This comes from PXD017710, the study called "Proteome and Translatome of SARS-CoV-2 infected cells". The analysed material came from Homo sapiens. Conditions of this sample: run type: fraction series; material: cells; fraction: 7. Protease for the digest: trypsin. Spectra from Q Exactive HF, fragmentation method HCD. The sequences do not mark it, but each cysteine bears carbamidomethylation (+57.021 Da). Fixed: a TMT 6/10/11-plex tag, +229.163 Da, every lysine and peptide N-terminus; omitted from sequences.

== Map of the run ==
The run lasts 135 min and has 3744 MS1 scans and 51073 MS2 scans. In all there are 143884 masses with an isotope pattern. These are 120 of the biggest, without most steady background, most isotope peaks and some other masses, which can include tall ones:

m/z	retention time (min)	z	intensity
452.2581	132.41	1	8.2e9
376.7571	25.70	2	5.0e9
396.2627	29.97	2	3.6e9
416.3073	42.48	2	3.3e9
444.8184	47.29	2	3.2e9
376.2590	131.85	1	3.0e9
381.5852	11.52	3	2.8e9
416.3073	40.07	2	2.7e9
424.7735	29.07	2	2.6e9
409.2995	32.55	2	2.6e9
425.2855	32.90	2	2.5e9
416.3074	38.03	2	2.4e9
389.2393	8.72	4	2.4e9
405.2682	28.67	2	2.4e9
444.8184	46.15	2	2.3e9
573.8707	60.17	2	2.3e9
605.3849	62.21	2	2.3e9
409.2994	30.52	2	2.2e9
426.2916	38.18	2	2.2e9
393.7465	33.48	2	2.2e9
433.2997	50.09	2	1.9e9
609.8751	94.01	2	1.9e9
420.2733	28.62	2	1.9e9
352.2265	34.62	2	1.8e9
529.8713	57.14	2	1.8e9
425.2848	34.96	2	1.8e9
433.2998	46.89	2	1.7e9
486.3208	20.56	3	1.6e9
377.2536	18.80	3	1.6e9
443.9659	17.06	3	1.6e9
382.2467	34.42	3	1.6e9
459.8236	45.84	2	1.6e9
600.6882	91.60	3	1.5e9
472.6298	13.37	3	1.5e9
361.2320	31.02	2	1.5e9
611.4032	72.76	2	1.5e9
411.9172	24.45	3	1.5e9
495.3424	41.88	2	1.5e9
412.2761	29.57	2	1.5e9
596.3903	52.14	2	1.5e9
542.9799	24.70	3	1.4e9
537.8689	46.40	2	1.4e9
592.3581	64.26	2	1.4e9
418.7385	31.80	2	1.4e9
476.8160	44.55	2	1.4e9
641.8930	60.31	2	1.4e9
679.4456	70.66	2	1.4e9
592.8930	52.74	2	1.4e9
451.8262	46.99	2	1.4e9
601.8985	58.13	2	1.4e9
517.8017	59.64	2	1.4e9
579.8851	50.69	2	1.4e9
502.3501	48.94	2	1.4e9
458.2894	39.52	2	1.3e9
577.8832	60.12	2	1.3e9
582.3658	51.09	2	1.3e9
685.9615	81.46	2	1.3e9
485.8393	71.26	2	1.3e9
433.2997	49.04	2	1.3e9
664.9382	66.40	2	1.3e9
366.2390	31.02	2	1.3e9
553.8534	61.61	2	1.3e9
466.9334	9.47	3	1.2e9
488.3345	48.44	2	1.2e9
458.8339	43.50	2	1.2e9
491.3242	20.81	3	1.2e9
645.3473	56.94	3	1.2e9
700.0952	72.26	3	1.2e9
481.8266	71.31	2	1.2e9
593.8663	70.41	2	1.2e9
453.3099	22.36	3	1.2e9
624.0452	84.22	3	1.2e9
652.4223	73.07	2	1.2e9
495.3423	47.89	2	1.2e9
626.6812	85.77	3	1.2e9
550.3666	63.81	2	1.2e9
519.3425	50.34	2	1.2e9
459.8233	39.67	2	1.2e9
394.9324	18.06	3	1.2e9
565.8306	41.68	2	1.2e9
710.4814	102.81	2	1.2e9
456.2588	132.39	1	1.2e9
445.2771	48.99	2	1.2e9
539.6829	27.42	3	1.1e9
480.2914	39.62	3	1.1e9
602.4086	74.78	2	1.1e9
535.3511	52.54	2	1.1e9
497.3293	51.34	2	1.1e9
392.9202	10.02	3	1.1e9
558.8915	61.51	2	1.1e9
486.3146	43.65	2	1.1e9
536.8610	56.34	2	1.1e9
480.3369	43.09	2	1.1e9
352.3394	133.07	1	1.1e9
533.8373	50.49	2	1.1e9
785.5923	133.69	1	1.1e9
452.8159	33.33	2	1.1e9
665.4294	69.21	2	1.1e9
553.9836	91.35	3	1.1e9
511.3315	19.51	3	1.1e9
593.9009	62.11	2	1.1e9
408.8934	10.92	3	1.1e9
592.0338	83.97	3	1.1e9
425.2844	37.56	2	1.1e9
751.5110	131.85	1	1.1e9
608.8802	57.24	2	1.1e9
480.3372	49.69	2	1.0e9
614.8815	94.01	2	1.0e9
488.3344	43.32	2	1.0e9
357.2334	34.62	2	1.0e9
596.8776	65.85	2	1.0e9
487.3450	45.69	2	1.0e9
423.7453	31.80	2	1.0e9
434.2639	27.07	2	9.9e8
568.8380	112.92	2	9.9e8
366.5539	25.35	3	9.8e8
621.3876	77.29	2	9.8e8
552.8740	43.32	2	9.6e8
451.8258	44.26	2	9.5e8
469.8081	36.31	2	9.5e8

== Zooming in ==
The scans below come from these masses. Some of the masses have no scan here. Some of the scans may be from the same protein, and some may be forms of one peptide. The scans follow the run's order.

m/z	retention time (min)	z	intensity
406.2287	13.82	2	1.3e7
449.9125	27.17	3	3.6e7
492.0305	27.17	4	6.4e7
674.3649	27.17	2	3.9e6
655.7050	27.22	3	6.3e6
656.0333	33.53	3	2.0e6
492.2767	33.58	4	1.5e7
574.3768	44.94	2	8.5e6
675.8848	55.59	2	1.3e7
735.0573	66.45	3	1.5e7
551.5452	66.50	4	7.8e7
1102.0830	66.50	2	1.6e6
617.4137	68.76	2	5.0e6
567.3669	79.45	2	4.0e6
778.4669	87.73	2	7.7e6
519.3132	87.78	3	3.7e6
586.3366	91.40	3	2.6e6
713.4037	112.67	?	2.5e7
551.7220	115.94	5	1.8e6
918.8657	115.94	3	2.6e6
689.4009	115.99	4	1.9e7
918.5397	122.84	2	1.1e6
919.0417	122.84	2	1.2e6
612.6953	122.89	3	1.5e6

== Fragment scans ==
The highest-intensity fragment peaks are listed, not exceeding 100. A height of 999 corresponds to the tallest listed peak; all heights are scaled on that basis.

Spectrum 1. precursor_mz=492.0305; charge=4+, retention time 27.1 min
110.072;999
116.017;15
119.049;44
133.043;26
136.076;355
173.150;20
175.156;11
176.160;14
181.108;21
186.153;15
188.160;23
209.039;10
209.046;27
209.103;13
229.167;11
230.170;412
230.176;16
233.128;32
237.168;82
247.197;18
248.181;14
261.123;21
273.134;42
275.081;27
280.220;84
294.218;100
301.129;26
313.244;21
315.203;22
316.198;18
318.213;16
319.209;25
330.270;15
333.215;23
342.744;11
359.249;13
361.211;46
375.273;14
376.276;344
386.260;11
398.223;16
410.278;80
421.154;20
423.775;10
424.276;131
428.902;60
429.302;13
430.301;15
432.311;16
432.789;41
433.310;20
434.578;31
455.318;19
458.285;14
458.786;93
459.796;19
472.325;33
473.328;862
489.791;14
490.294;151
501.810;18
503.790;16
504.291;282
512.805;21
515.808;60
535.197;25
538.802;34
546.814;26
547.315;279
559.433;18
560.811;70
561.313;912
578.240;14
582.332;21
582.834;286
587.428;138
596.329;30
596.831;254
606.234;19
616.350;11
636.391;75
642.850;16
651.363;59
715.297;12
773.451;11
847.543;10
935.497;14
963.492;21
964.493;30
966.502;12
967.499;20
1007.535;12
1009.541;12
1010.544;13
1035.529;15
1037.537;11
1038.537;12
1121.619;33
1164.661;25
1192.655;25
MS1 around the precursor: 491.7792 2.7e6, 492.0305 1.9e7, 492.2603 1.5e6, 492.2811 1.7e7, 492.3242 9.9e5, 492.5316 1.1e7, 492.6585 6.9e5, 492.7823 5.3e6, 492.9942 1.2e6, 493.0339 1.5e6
Likeliest peptide: KPYCNAHYPK, probability 0.99
Assigned peaks:
110.072  imm(H)
133.043  imm(C(cam))
136.076  imm(Y)
181.108  internal AH-CO
209.103  internal AH
230.170  whole tag
233.128  internal PY-CO
237.168  y2++
261.123  internal PY
273.134  internal HY-CO
275.081  internal CN
294.218  b1++
301.129  internal HY
342.744  b2++
359.249  y1-NH3
376.276  y1
421.154  internal PYC
424.276  b3++
455.318  y2-H2O
473.328  y2
504.291  b4++
535.197  internal PYCN
559.433  a1
561.313  b5++
587.428  b1
596.831  b6++
606.234  internal PYCNA
636.391  y3
773.451  y4
847.543  b3
1121.619  b5
1164.661  a6
1192.655  b6

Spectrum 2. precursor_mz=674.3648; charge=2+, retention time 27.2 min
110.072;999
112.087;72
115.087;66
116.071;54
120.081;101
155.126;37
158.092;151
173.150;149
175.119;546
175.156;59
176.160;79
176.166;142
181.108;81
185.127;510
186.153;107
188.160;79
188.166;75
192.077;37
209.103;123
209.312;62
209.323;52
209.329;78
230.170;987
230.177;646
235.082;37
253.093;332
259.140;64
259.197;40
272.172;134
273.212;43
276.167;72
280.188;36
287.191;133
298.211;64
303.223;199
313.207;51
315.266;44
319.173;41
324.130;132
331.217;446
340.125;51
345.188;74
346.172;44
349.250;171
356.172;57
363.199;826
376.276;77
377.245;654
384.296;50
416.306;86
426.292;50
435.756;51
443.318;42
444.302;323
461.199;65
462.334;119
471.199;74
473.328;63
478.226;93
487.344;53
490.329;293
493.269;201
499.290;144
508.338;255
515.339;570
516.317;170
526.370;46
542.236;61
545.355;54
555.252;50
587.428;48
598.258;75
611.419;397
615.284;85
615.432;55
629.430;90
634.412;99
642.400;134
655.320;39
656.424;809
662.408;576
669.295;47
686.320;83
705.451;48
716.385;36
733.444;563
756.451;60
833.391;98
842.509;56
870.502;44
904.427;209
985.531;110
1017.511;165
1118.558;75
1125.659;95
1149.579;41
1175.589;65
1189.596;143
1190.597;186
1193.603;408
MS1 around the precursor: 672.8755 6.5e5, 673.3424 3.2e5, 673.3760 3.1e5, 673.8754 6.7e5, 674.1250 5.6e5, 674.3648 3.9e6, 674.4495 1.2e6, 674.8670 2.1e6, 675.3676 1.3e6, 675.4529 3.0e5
Likeliest peptide: TIAFAHDSTR, probability 0.99
Assigned peaks:
110.072  imm(H)
112.087  imm(R-NH3)
120.081  imm(F)
158.092  y1-NH3
175.119  y1
181.108  internal AH-CO
185.127  internal IA
209.103  internal AH
230.170  whole tag
253.093  internal HD
259.140  y2-NH3
276.167  y2
303.223  a1
324.130  internal AHD
331.217  b1
340.125  internal HDS
345.188  y3-H2O
346.172  y3-NH3
356.172  internal FAH
363.199  y3
416.306  a2
426.292  b2-H2O
435.756  b6++
444.302  b2
461.199  y4-NH3
471.199  internal FAHD
478.226  y4
487.344  a3
493.269  b7++
515.339  b3
598.258  y5-NH3
615.284  y5
634.412  a4
662.408  b4
669.295  y6-NH3
686.320  y6
705.451  a5
733.444  b5
833.391  y7
842.509  a6
870.502  b6
904.427  y8
985.531  b7
1017.511  y9

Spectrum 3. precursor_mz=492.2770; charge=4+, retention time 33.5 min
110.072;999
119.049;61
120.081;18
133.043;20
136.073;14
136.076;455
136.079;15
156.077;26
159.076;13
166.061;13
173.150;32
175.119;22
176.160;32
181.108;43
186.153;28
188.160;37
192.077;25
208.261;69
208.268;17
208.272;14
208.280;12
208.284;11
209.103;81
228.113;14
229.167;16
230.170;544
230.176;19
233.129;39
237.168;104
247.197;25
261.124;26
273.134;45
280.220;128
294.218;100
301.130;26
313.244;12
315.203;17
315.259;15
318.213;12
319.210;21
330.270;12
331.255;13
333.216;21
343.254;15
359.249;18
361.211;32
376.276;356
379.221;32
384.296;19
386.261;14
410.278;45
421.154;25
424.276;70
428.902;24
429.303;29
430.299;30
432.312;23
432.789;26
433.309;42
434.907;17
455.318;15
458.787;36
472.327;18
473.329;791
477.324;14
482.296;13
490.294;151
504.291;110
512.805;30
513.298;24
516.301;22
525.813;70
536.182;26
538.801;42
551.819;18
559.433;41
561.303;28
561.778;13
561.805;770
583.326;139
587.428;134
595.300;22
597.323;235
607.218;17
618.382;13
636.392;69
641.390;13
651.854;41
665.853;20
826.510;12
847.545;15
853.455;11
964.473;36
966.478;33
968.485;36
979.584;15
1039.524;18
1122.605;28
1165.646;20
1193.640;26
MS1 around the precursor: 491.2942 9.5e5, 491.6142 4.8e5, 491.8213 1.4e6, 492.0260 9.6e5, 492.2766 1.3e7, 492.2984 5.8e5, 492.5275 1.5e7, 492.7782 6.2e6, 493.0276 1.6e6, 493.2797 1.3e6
Relative to scan 1, this peptide measures about 0.99 Da heavier. Recurring here: scan 1's b1++, b3, b3++, b4++, y1, y2, y2++ and y3. Shifted by that mass, divided by the ion's charge: scan 1's b5 to 1122.605, b5++ to 561.805, b6 to 1193.640, b6++ to 597.323.
Likeliest peptide: KPYCN(deam)AHYPK, probability 0.99
Assigned peaks:
110.072  imm(H)
133.043  imm(C(cam))
136.076  imm(Y)
181.108  internal AH-CO
209.103  internal AH
230.170  whole tag
233.129  internal PY-CO
237.168  y2++
261.124  internal PY
273.134  internal HY-CO
294.218  b1++
301.130  internal HY
359.249  y1-NH3
376.276  y1
421.154  internal PYC
424.276  b3++
455.318  y2-H2O
473.329  y2
504.291  b4++
536.182  internal PYCN(deam)
559.433  a1
561.805  b5++
587.428  b1
597.323  b6++
607.218  internal PYCN(deam)A
618.382  y3-H2O
636.392  y3
665.853  b7++
847.545  b3
1122.605  b5
1165.646  a6
1193.640  b6

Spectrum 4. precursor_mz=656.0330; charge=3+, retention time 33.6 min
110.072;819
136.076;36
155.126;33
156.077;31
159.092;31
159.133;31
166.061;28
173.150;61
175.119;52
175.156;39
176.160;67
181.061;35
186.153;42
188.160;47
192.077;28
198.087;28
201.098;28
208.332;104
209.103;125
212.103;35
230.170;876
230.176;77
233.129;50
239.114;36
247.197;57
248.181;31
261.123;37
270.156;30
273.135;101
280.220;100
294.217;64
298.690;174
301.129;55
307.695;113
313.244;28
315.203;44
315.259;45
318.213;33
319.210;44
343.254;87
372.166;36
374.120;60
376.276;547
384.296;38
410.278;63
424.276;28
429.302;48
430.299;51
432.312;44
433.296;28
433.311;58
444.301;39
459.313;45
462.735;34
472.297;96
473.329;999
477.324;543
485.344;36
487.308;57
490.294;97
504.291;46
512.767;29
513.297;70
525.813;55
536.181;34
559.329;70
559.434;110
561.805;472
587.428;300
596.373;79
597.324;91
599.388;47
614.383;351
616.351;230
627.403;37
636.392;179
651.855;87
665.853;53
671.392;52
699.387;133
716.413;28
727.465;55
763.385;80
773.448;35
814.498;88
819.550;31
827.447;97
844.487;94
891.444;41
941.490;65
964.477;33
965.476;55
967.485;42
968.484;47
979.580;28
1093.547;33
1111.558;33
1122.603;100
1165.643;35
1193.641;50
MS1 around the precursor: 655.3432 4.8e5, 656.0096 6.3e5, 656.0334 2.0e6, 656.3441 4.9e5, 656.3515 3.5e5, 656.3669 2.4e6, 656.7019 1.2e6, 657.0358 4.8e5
Same neutral mass as scan 3, in a different charge state and at about the same time. Recurring here: scan 3's b5, b5++, b6, b6++, b7++, y1, y2 and y3.
Likeliest peptide: KPYCN(deam)AHYPK, probability 0.99
Assigned peaks:
110.072  imm(H)
136.076  imm(Y)
209.103  internal AH
230.170  whole tag
233.129  internal PY-CO
261.123  internal PY
273.135  internal HY-CO
294.217  b1++
301.129  internal HY
372.166  internal AHY
376.276  y1
424.276  b3++
473.329  y2
504.291  b4++
536.181  internal PYCN(deam)
559.434  a1
561.805  b5++
587.428  b1
597.324  b6++
636.392  y3
665.853  b7++
773.448  y4
819.550  a3
844.487  y5
1122.603  b5
1165.643  a6
1193.641  b6

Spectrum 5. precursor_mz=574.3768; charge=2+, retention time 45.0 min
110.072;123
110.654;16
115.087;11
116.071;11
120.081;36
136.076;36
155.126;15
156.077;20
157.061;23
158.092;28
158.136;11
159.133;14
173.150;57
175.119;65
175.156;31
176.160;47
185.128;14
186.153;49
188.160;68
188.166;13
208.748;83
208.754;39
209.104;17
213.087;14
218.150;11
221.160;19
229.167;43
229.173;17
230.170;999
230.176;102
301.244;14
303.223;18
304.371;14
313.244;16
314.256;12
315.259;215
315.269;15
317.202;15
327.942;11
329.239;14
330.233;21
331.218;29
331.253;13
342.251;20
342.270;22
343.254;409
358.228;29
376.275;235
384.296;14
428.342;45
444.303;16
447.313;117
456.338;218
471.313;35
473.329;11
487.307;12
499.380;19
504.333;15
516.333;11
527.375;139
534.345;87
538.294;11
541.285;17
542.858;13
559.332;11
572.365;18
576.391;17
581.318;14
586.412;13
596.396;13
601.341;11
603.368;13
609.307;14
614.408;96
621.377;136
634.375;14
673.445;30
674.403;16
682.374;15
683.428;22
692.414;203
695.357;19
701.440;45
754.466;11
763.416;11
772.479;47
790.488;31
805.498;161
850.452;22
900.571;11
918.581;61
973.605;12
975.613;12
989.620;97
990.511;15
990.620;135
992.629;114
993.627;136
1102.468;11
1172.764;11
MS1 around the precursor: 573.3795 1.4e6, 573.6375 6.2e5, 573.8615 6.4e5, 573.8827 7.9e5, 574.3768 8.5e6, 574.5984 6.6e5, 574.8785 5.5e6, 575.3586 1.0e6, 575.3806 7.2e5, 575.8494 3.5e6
Likeliest peptide: LLASSAK, probability 0.99
Assigned peaks:
185.128  internal LA
230.170  whole tag
315.259  a1
343.254  b1
376.275  y1
428.342  a2
447.313  y2
456.338  b2
499.380  a3
516.333  y3-H2O
527.375  b3
534.345  y3
586.412  a4
596.396  b4-H2O
603.368  y4-H2O
614.408  b4
621.377  y4
673.445  a5
674.403  y5-H2O
683.428  b5-H2O
692.414  y5
701.440  b5
754.466  b6-H2O
772.479  b6
805.498  y6

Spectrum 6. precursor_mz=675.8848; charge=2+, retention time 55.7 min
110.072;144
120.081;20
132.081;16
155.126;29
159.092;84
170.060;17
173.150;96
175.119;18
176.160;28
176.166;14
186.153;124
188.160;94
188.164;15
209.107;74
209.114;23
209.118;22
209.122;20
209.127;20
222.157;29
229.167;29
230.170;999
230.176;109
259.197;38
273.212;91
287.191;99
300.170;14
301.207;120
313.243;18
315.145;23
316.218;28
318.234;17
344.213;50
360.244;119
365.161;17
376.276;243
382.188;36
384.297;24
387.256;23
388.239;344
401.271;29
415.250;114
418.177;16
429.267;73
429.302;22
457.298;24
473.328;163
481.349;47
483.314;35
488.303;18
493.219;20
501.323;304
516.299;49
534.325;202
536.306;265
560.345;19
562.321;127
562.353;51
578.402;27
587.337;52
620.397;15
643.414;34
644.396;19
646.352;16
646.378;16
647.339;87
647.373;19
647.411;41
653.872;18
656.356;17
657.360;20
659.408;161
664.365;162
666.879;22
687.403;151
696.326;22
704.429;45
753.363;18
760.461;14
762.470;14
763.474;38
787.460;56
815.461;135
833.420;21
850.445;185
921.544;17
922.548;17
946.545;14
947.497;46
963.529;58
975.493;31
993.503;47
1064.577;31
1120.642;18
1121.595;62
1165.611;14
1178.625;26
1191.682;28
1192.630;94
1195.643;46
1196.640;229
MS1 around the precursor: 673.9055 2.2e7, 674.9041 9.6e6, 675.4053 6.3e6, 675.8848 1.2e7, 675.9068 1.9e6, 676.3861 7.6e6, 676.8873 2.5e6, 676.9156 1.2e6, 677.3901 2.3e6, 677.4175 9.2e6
Likeliest peptide: GTLWQCK, probability 0.99
Assigned peaks:
159.092  imm(W)
230.170  whole tag
259.197  a1
287.191  b1
360.244  a2
376.276  y1
388.239  b2
473.328  a3
483.314  b3-H2O
501.323  b3
536.306  y2
646.352  y3-H2O
647.339  y3-NH3
659.408  a4
664.365  y3
666.879  prec-H2O++
687.403  b4
815.461  b5
833.420  y4-NH3
850.445  y4
947.497  a6
963.529  y5
975.493  b6
1064.577  y6

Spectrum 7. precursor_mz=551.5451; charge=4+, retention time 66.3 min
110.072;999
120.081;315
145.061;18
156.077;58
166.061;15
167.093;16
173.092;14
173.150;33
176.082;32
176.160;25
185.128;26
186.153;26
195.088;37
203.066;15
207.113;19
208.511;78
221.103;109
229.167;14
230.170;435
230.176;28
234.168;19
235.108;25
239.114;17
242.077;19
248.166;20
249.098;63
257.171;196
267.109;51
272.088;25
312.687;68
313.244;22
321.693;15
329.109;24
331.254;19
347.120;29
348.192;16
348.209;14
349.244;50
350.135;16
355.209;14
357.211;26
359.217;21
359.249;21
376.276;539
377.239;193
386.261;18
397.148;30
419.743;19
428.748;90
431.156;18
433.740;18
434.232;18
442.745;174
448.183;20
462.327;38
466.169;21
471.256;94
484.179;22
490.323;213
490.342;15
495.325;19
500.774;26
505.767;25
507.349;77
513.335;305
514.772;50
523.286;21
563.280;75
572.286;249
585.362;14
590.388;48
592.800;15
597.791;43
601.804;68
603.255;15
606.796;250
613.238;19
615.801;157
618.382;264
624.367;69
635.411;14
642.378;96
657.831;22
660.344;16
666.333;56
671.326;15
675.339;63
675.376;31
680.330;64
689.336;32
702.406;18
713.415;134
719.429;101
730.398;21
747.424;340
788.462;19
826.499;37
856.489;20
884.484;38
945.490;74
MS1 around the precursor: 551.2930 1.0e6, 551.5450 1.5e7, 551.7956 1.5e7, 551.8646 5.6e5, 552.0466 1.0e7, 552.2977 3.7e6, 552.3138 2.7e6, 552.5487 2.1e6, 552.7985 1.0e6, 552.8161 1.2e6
Likeliest peptide: FLQEHGSDSFLAEHK, probability 0.99
Assigned peaks:
110.072  imm(H)
120.081  imm(F)
145.061  internal GS
167.093  internal HG-CO
185.128  internal LA
195.088  internal HG
203.066  internal SD
207.113  internal SF-CO
230.170  whole tag
235.108  internal SF
239.114  internal EH-CO
249.098  internal EH-H2O
257.171  y2++
267.109  internal EH
312.687  y3-H2O++
321.693  y3++
347.120  internal GSDS
348.192  internal SFL
348.209  y4-H2O++
349.244  a1
350.135  internal DSF
357.211  y4++
359.249  y1-NH3
376.276  y1
377.239  b1
397.148  internal HGSD
433.740  b5-H2O++
434.232  b5-NH3++
442.745  b5++
462.327  a2
471.256  b6++
490.323  b2
495.325  y2-H2O
505.767  b7-H2O++
513.335  y2
514.772  b7++
563.280  b8-H2O++
572.286  b8++
590.388  a3
606.796  b9-H2O++
615.801  b9++
618.382  b3
624.367  y3-H2O
642.378  y3
660.344  y10++
680.330  b10-H2O++
689.336  b10++
713.415  y4
719.429  a4
730.398  b4-NH3
747.424  b4
826.499  y5
856.489  a5
884.484  b5

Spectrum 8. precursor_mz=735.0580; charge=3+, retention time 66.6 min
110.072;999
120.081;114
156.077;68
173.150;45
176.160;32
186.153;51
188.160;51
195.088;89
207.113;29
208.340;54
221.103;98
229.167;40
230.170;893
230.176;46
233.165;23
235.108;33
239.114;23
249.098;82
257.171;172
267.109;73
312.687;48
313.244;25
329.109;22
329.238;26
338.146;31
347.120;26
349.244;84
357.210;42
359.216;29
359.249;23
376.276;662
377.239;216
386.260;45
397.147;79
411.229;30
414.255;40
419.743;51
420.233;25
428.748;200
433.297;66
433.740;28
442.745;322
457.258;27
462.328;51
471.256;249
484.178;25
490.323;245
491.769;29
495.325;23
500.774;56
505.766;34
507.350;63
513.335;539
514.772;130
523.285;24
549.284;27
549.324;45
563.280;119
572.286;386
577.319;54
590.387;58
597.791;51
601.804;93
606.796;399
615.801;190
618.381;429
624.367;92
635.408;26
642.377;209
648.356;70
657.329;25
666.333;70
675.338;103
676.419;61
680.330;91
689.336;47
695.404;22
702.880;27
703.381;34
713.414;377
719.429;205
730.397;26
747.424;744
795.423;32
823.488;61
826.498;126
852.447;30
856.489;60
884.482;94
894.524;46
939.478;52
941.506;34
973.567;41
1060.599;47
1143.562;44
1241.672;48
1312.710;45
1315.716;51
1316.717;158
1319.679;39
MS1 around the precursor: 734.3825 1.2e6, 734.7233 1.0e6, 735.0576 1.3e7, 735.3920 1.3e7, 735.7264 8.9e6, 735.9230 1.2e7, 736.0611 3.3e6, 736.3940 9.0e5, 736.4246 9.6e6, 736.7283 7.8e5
Same neutral mass as scan 7, in a different charge state and at about the same time. Shared peaks include scan 7's b10++, y1, y2, y2++, y3, y4, y4++ and y5.
Likeliest peptide: FLQEHGSDSFLAEHK, probability 0.99
Assigned peaks:
110.072  imm(H)
120.081  imm(F)
195.088  internal HG
207.113  internal SF-CO
230.170  whole tag
235.108  internal SF
239.114  internal EH-CO
249.098  internal EH-H2O
257.171  y2++
267.109  internal EH
312.687  y3-H2O++
338.146  internal AEH
347.120  internal GSDS
349.244  a1
357.210  y4++
359.249  y1-NH3
376.276  y1
377.239  b1
397.147  internal HGSD
433.740  b5-H2O++
442.745  b5++
462.328  a2
471.256  b6++
490.323  b2
495.325  y2-H2O
505.766  b7-H2O++
513.335  y2
514.772  b7++
563.280  b8-H2O++
572.286  b8++
590.387  a3
606.796  b9-H2O++
615.801  b9++
618.381  b3
624.367  y3-H2O
642.377  y3
680.330  b10-H2O++
689.336  b10++
695.404  y4-H2O
713.414  y4
719.429  a4
730.397  b4-NH3
747.424  b4
826.498  y5
856.489  a5
884.482  b5
941.506  b6
973.567  y6
1060.599  y7
1143.562  b8
1319.679  y10

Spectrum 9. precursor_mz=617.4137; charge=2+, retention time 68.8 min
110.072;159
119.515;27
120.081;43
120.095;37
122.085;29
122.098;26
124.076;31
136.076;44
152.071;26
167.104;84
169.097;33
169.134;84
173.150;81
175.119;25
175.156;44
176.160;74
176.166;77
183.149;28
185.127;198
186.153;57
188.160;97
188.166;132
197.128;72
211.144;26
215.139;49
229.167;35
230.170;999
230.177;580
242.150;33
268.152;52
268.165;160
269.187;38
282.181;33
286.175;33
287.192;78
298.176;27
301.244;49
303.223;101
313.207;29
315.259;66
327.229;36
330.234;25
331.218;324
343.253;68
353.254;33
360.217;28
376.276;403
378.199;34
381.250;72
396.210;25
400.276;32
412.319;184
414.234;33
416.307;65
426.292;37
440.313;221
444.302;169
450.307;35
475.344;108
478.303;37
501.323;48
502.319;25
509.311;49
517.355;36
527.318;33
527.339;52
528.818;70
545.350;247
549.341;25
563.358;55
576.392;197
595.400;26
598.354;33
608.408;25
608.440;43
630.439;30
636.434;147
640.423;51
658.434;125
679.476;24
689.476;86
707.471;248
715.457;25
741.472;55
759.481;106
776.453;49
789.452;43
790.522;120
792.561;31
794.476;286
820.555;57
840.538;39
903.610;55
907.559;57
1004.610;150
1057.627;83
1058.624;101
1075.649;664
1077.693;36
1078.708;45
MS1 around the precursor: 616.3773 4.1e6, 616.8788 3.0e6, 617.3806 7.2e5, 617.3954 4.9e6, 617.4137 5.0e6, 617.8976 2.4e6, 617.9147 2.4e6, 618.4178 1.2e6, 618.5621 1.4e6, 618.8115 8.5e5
Likeliest peptide: TITITVK, probability 0.99
Assigned peaks:
230.170  whole tag
303.223  a1
331.218  b1
376.276  y1
416.307  a2
426.292  b2-H2O
444.302  b2
475.344  y2
517.355  a3
527.339  b3-H2O
545.350  b3
576.392  y3
608.408  prec-H2O++
630.439  a4
640.423  b4-H2O
658.434  b4
689.476  y4
741.472  b5-H2O
759.481  b5
790.522  y5
840.538  b6-H2O
903.610  y6

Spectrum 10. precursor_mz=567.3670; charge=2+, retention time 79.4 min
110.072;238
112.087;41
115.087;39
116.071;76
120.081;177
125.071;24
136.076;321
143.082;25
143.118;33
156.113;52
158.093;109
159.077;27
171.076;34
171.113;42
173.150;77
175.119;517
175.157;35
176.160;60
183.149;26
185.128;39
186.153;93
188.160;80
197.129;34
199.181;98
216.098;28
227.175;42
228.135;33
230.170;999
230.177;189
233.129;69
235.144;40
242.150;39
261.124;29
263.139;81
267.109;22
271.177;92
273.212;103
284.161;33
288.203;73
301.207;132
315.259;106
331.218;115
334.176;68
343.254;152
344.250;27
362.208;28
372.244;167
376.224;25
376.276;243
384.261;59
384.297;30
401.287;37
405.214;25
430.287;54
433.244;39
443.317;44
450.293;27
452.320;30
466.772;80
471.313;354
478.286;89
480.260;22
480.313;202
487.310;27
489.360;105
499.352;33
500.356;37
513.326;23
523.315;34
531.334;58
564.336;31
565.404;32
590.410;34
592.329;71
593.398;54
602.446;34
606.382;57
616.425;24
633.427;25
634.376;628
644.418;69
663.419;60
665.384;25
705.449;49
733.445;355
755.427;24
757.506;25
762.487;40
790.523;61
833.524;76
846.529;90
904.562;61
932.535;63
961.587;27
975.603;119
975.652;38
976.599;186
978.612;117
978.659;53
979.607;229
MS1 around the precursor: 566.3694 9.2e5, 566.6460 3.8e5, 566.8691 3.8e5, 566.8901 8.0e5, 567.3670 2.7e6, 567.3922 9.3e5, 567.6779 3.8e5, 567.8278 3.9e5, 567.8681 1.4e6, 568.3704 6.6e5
Likeliest peptide: AAVYVLIR, probability 0.99
Assigned peaks:
112.087  imm(R-NH3)
136.076  imm(Y)
158.093  y1-NH3
175.119  y1
230.170  whole tag
271.177  y2-NH3
273.212  a1
288.203  y2
301.207  b1
334.176  internal AVY
344.250  a2
362.208  internal VYV
372.244  b2
376.224  internal YVL
384.261  y3-NH3
401.287  y3
433.244  internal AVYV
443.317  a3
471.313  b3
500.356  y4
606.382  a4
634.376  b4
663.419  y5
705.449  a5
733.445  b5
762.487  y6
833.524  y7
846.529  b6

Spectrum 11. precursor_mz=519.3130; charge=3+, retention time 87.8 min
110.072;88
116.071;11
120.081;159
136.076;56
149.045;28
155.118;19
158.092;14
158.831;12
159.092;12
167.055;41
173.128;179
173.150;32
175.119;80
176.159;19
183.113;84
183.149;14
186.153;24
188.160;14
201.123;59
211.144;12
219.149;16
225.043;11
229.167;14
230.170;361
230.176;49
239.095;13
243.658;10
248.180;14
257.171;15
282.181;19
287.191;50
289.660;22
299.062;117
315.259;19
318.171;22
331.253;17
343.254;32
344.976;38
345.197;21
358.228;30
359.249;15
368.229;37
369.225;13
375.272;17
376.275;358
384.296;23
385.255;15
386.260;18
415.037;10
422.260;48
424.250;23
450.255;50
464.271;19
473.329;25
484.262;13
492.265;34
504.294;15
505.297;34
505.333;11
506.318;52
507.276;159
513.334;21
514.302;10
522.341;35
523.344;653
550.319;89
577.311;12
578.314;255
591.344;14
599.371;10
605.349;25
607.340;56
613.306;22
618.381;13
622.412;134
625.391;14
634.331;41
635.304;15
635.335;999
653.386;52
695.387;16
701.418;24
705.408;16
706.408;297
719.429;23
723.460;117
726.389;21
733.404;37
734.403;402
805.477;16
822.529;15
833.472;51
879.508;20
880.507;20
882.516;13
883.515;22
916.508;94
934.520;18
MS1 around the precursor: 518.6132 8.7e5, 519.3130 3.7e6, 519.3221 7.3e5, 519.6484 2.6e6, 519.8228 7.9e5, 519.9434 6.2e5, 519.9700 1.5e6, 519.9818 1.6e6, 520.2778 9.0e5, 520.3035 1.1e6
Likeliest peptide: GYGAGVVTVFK, probability 0.99
Assigned peaks:
120.081  imm(F)
136.076  imm(Y)
173.128  internal VT-CO
183.113  internal VT-H2O
201.123  internal VT
230.170  whole tag
287.191  b1
359.249  y1-NH3
376.275  y1
422.260  a2
450.255  b2
505.333  y2-H2O
506.318  y2-NH3
507.276  b3
523.344  y2
550.319  a4
578.314  b4
607.340  a5
622.412  y3
635.335  b5
706.408  a6
723.460  y4
734.403  b6
805.477  a7
822.529  y5
833.472  b7
916.508  b8-H2O
934.520  b8

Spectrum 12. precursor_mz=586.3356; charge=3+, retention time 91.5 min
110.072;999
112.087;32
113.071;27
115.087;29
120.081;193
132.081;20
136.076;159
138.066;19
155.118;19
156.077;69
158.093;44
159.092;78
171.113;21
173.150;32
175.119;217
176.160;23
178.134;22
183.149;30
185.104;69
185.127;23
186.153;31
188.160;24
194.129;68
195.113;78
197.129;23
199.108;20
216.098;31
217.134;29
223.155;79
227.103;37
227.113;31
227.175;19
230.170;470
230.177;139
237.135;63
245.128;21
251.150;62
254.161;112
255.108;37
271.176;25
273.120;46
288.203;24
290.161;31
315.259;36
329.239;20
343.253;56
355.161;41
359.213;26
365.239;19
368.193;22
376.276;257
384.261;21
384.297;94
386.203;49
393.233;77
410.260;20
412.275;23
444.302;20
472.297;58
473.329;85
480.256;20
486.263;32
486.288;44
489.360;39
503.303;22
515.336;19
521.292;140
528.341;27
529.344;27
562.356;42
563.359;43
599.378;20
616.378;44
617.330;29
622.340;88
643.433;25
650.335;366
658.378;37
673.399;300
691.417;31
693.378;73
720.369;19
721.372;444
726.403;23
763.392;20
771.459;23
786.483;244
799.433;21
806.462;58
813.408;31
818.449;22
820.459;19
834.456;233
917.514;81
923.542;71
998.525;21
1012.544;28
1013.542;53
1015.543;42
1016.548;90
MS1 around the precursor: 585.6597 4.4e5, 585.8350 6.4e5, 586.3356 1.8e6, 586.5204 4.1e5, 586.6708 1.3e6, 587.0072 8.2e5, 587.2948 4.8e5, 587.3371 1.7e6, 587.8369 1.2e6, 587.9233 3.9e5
Likeliest peptide: YQEALHLGSQLLR, probability 0.99
Assigned peaks:
110.072  imm(H)
112.087  imm(R-NH3)
136.076  imm(Y)
158.093  y1-NH3
171.113  internal LG
175.119  y1
185.127  internal AL
216.098  internal SQ
223.155  internal LH-CO
227.175  internal LL
230.170  whole tag
251.150  internal LH
255.108  internal GSQ-H2O
271.176  y2-NH3
273.120  internal GSQ
288.203  y2
365.239  a1
384.261  y3-NH3
386.203  internal LGSQ
393.233  b1
486.263  b6++
521.292  b2
529.344  y4
616.378  y5
622.340  a3
650.335  b3
673.399  y6
693.378  a4
721.372  b4
786.483  y7
806.462  a5
834.456  b5
923.542  y8

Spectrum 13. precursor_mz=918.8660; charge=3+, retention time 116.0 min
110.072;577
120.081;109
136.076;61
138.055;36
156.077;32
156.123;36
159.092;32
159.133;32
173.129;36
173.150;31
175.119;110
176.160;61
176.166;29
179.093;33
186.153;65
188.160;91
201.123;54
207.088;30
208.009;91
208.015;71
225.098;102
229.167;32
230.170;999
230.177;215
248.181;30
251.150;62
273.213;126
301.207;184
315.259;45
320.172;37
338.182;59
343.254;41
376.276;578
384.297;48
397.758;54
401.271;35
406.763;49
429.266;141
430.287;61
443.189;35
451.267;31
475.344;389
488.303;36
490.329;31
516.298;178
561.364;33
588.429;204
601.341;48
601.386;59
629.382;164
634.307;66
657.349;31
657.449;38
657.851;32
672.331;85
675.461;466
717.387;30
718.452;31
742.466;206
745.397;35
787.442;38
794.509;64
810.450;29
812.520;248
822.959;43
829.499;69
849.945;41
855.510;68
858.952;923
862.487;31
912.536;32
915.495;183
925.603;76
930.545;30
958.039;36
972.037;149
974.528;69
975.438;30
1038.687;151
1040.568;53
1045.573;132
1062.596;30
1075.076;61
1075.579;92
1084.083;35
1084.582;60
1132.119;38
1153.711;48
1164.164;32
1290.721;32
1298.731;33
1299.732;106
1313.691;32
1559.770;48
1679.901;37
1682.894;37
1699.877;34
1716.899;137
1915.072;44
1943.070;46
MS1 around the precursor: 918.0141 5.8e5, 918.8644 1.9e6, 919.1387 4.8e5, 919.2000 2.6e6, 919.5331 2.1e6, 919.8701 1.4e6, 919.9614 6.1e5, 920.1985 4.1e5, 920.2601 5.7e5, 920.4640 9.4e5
Likeliest peptide: AQSLLSTDREASIDILHSIVK, probability 0.99
Assigned peaks:
110.072  imm(H)
173.129  internal SL-CO
201.123  internal SL
207.088  internal HS-H2O
225.098  internal HS
230.170  whole tag
251.150  internal LH
273.213  a1
301.207  b1
320.172  internal LHS-H2O
338.182  internal LHS
376.276  y1
397.758  y5-H2O++
401.271  a2
406.763  y5++
429.266  b2
451.267  internal ILHS
475.344  y2
488.303  a3
516.298  b3
588.429  y3
601.341  b9++
601.386  a4
629.382  b4
657.349  b10-NH3++
657.449  y4-H2O
657.851  b10-NH3++ iso1
675.461  y4
742.466  b5
794.509  y5-H2O
812.520  y5
829.499  b6
849.945  b14-H2O++
855.510  y13++
858.952  b14++
912.536  b7-H2O
915.495  b15++
925.603  y6
930.545  b7
972.037  b16++
1038.687  y7
1040.568  b17++
1045.573  b8
1075.076  b18-H2O++
1075.579  b18-NH3++
1084.083  b18++
1084.582  b18++ iso1
1132.119  b19-NH3++
1153.711  y8
1313.691  b10-NH3
1699.877  b14-NH3
1716.899  b14
1915.072  a16
1943.070  b16

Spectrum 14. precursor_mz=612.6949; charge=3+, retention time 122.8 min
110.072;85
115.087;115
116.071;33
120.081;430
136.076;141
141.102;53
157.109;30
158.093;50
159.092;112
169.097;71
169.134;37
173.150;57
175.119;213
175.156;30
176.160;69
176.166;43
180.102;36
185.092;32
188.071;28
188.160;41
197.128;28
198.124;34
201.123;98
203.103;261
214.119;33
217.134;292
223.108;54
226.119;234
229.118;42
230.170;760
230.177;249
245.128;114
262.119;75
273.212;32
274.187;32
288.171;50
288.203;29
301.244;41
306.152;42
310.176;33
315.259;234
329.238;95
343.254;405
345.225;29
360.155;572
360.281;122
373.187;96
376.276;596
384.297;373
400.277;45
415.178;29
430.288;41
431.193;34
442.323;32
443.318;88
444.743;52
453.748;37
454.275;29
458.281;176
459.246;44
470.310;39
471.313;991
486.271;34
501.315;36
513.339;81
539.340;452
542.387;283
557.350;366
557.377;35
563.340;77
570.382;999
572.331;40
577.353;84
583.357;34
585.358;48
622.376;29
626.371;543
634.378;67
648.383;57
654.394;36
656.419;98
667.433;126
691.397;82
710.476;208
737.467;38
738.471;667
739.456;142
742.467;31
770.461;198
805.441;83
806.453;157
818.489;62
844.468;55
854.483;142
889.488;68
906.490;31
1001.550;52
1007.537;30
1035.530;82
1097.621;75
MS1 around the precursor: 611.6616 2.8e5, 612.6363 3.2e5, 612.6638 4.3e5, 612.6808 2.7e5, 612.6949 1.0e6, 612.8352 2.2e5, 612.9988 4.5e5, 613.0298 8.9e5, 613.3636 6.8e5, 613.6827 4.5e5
Likeliest peptide: IQVPAPFDLSYK, probability 0.99
Assigned peaks:
120.081  imm(F)
136.076  imm(Y)
141.102  internal PA-CO
169.097  internal PA
169.134  internal VP-CO
197.128  internal VP
201.123  internal LS
217.134  internal PF-CO
229.118  internal DL
230.170  whole tag
245.128  internal PF
315.259  a1
343.254  b1
360.155  internal PFD
376.276  y1
431.193  internal APFD
443.318  a2
471.313  b2
539.340  y2
542.387  a3
570.382  b3
626.371  y3
667.433  b4
710.476  a5
738.471  b5
739.456  y4
854.483  y5
1001.550  y6
1097.621  b8

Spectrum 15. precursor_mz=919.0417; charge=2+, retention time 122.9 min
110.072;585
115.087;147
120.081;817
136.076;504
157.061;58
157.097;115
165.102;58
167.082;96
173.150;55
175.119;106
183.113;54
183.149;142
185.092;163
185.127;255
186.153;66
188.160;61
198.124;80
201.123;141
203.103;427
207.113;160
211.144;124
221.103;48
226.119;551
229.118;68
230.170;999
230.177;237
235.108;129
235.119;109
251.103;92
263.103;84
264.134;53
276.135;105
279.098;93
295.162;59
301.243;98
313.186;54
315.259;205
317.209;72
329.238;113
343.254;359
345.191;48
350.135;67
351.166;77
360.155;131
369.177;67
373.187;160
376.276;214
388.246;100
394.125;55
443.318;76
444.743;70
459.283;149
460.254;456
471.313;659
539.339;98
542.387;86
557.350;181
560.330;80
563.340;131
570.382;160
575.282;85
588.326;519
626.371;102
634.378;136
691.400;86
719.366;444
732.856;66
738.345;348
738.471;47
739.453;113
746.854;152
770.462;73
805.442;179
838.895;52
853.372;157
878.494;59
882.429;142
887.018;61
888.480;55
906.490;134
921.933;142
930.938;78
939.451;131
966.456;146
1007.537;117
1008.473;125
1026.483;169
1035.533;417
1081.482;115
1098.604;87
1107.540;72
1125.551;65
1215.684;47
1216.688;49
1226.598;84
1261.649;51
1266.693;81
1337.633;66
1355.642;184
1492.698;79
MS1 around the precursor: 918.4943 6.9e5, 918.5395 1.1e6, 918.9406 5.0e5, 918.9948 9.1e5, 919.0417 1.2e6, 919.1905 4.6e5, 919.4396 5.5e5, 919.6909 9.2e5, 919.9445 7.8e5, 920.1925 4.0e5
Likeliest peptide: IQVPAPFDLSYK with an M+1 precursor, probability 0.85
Assigned peaks:
120.081  imm(F)
136.076  imm(Y)
230.170  whole tag
315.259  a1
343.254  b1
360.155  internal PFD
376.276  y1
443.318  a2
471.313  b2
539.339  y2
542.387  a3
570.382  b3
626.371  y3
738.471  b5
739.453  y4
1098.604  y7
1266.693  y9

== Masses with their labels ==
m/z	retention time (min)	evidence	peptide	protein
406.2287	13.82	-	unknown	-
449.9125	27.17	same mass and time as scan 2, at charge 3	TIAFAHDSTR	PUM3
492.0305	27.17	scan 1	KPYCNAHYPK	LASP1 (or a close relative)
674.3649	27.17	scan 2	TIAFAHDSTR	PUM3
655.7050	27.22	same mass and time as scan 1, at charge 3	KPYCNAHYPK	LASP1 (or a close relative)
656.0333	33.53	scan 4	KPYCN(deam)AHYPK	LASP1 (or a close relative)
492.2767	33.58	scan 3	KPYCN(deam)AHYPK	LASP1 (or a close relative)
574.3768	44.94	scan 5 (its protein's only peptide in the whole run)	LLASSAK	USP36 (rests on one peptide)
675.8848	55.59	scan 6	GTLWQCK	THUMPD3
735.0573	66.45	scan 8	FLQEHGSDSFLAEHK	FKBP3
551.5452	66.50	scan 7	FLQEHGSDSFLAEHK	FKBP3
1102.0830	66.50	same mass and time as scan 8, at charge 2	FLQEHGSDSFLAEHK	FKBP3
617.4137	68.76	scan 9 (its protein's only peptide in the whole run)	TITITVK	FLRT3 (rests on one peptide)
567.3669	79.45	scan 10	AAVYVLIR	THUMPD3
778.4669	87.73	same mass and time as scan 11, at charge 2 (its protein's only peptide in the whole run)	GYGAGVVTVFK	ADPRS (rests on one peptide)
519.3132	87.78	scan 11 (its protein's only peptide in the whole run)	GYGAGVVTVFK	ADPRS (rests on one peptide)
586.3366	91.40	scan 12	YQEALHLGSQLLR	PSMD11
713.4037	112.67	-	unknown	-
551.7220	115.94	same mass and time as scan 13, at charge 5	AQSLLSTDREASIDILHSIVK	PSMD11
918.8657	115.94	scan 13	AQSLLSTDREASIDILHSIVK	PSMD11
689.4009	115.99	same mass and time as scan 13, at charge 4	AQSLLSTDREASIDILHSIVK	PSMD11
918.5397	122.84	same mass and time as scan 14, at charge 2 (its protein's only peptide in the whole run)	IQVPAPFDLSYK	FRK (rests on one peptide)
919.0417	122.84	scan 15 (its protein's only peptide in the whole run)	IQVPAPFDLSYK with an M+1 precursor	FRK (rests on one peptide)
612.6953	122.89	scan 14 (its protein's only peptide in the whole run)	IQVPAPFDLSYK	FRK (rests on one peptide)

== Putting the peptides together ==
- Scans 6 and 10: 2 peptides of tRNA (guanine(6)-N(2))-methyltransferase THUMP3 (THUMPD3, Q9BV44). These scans cover residues 477-484 and 500-506 of its 507 residues.
- Scans 12 and 13: 2 peptides of 26S proteasome non-ATPase regulatory subunit 11 (PSMD11, O00231). These scans cover residues 12-32 and 143-155 of its 422 residues.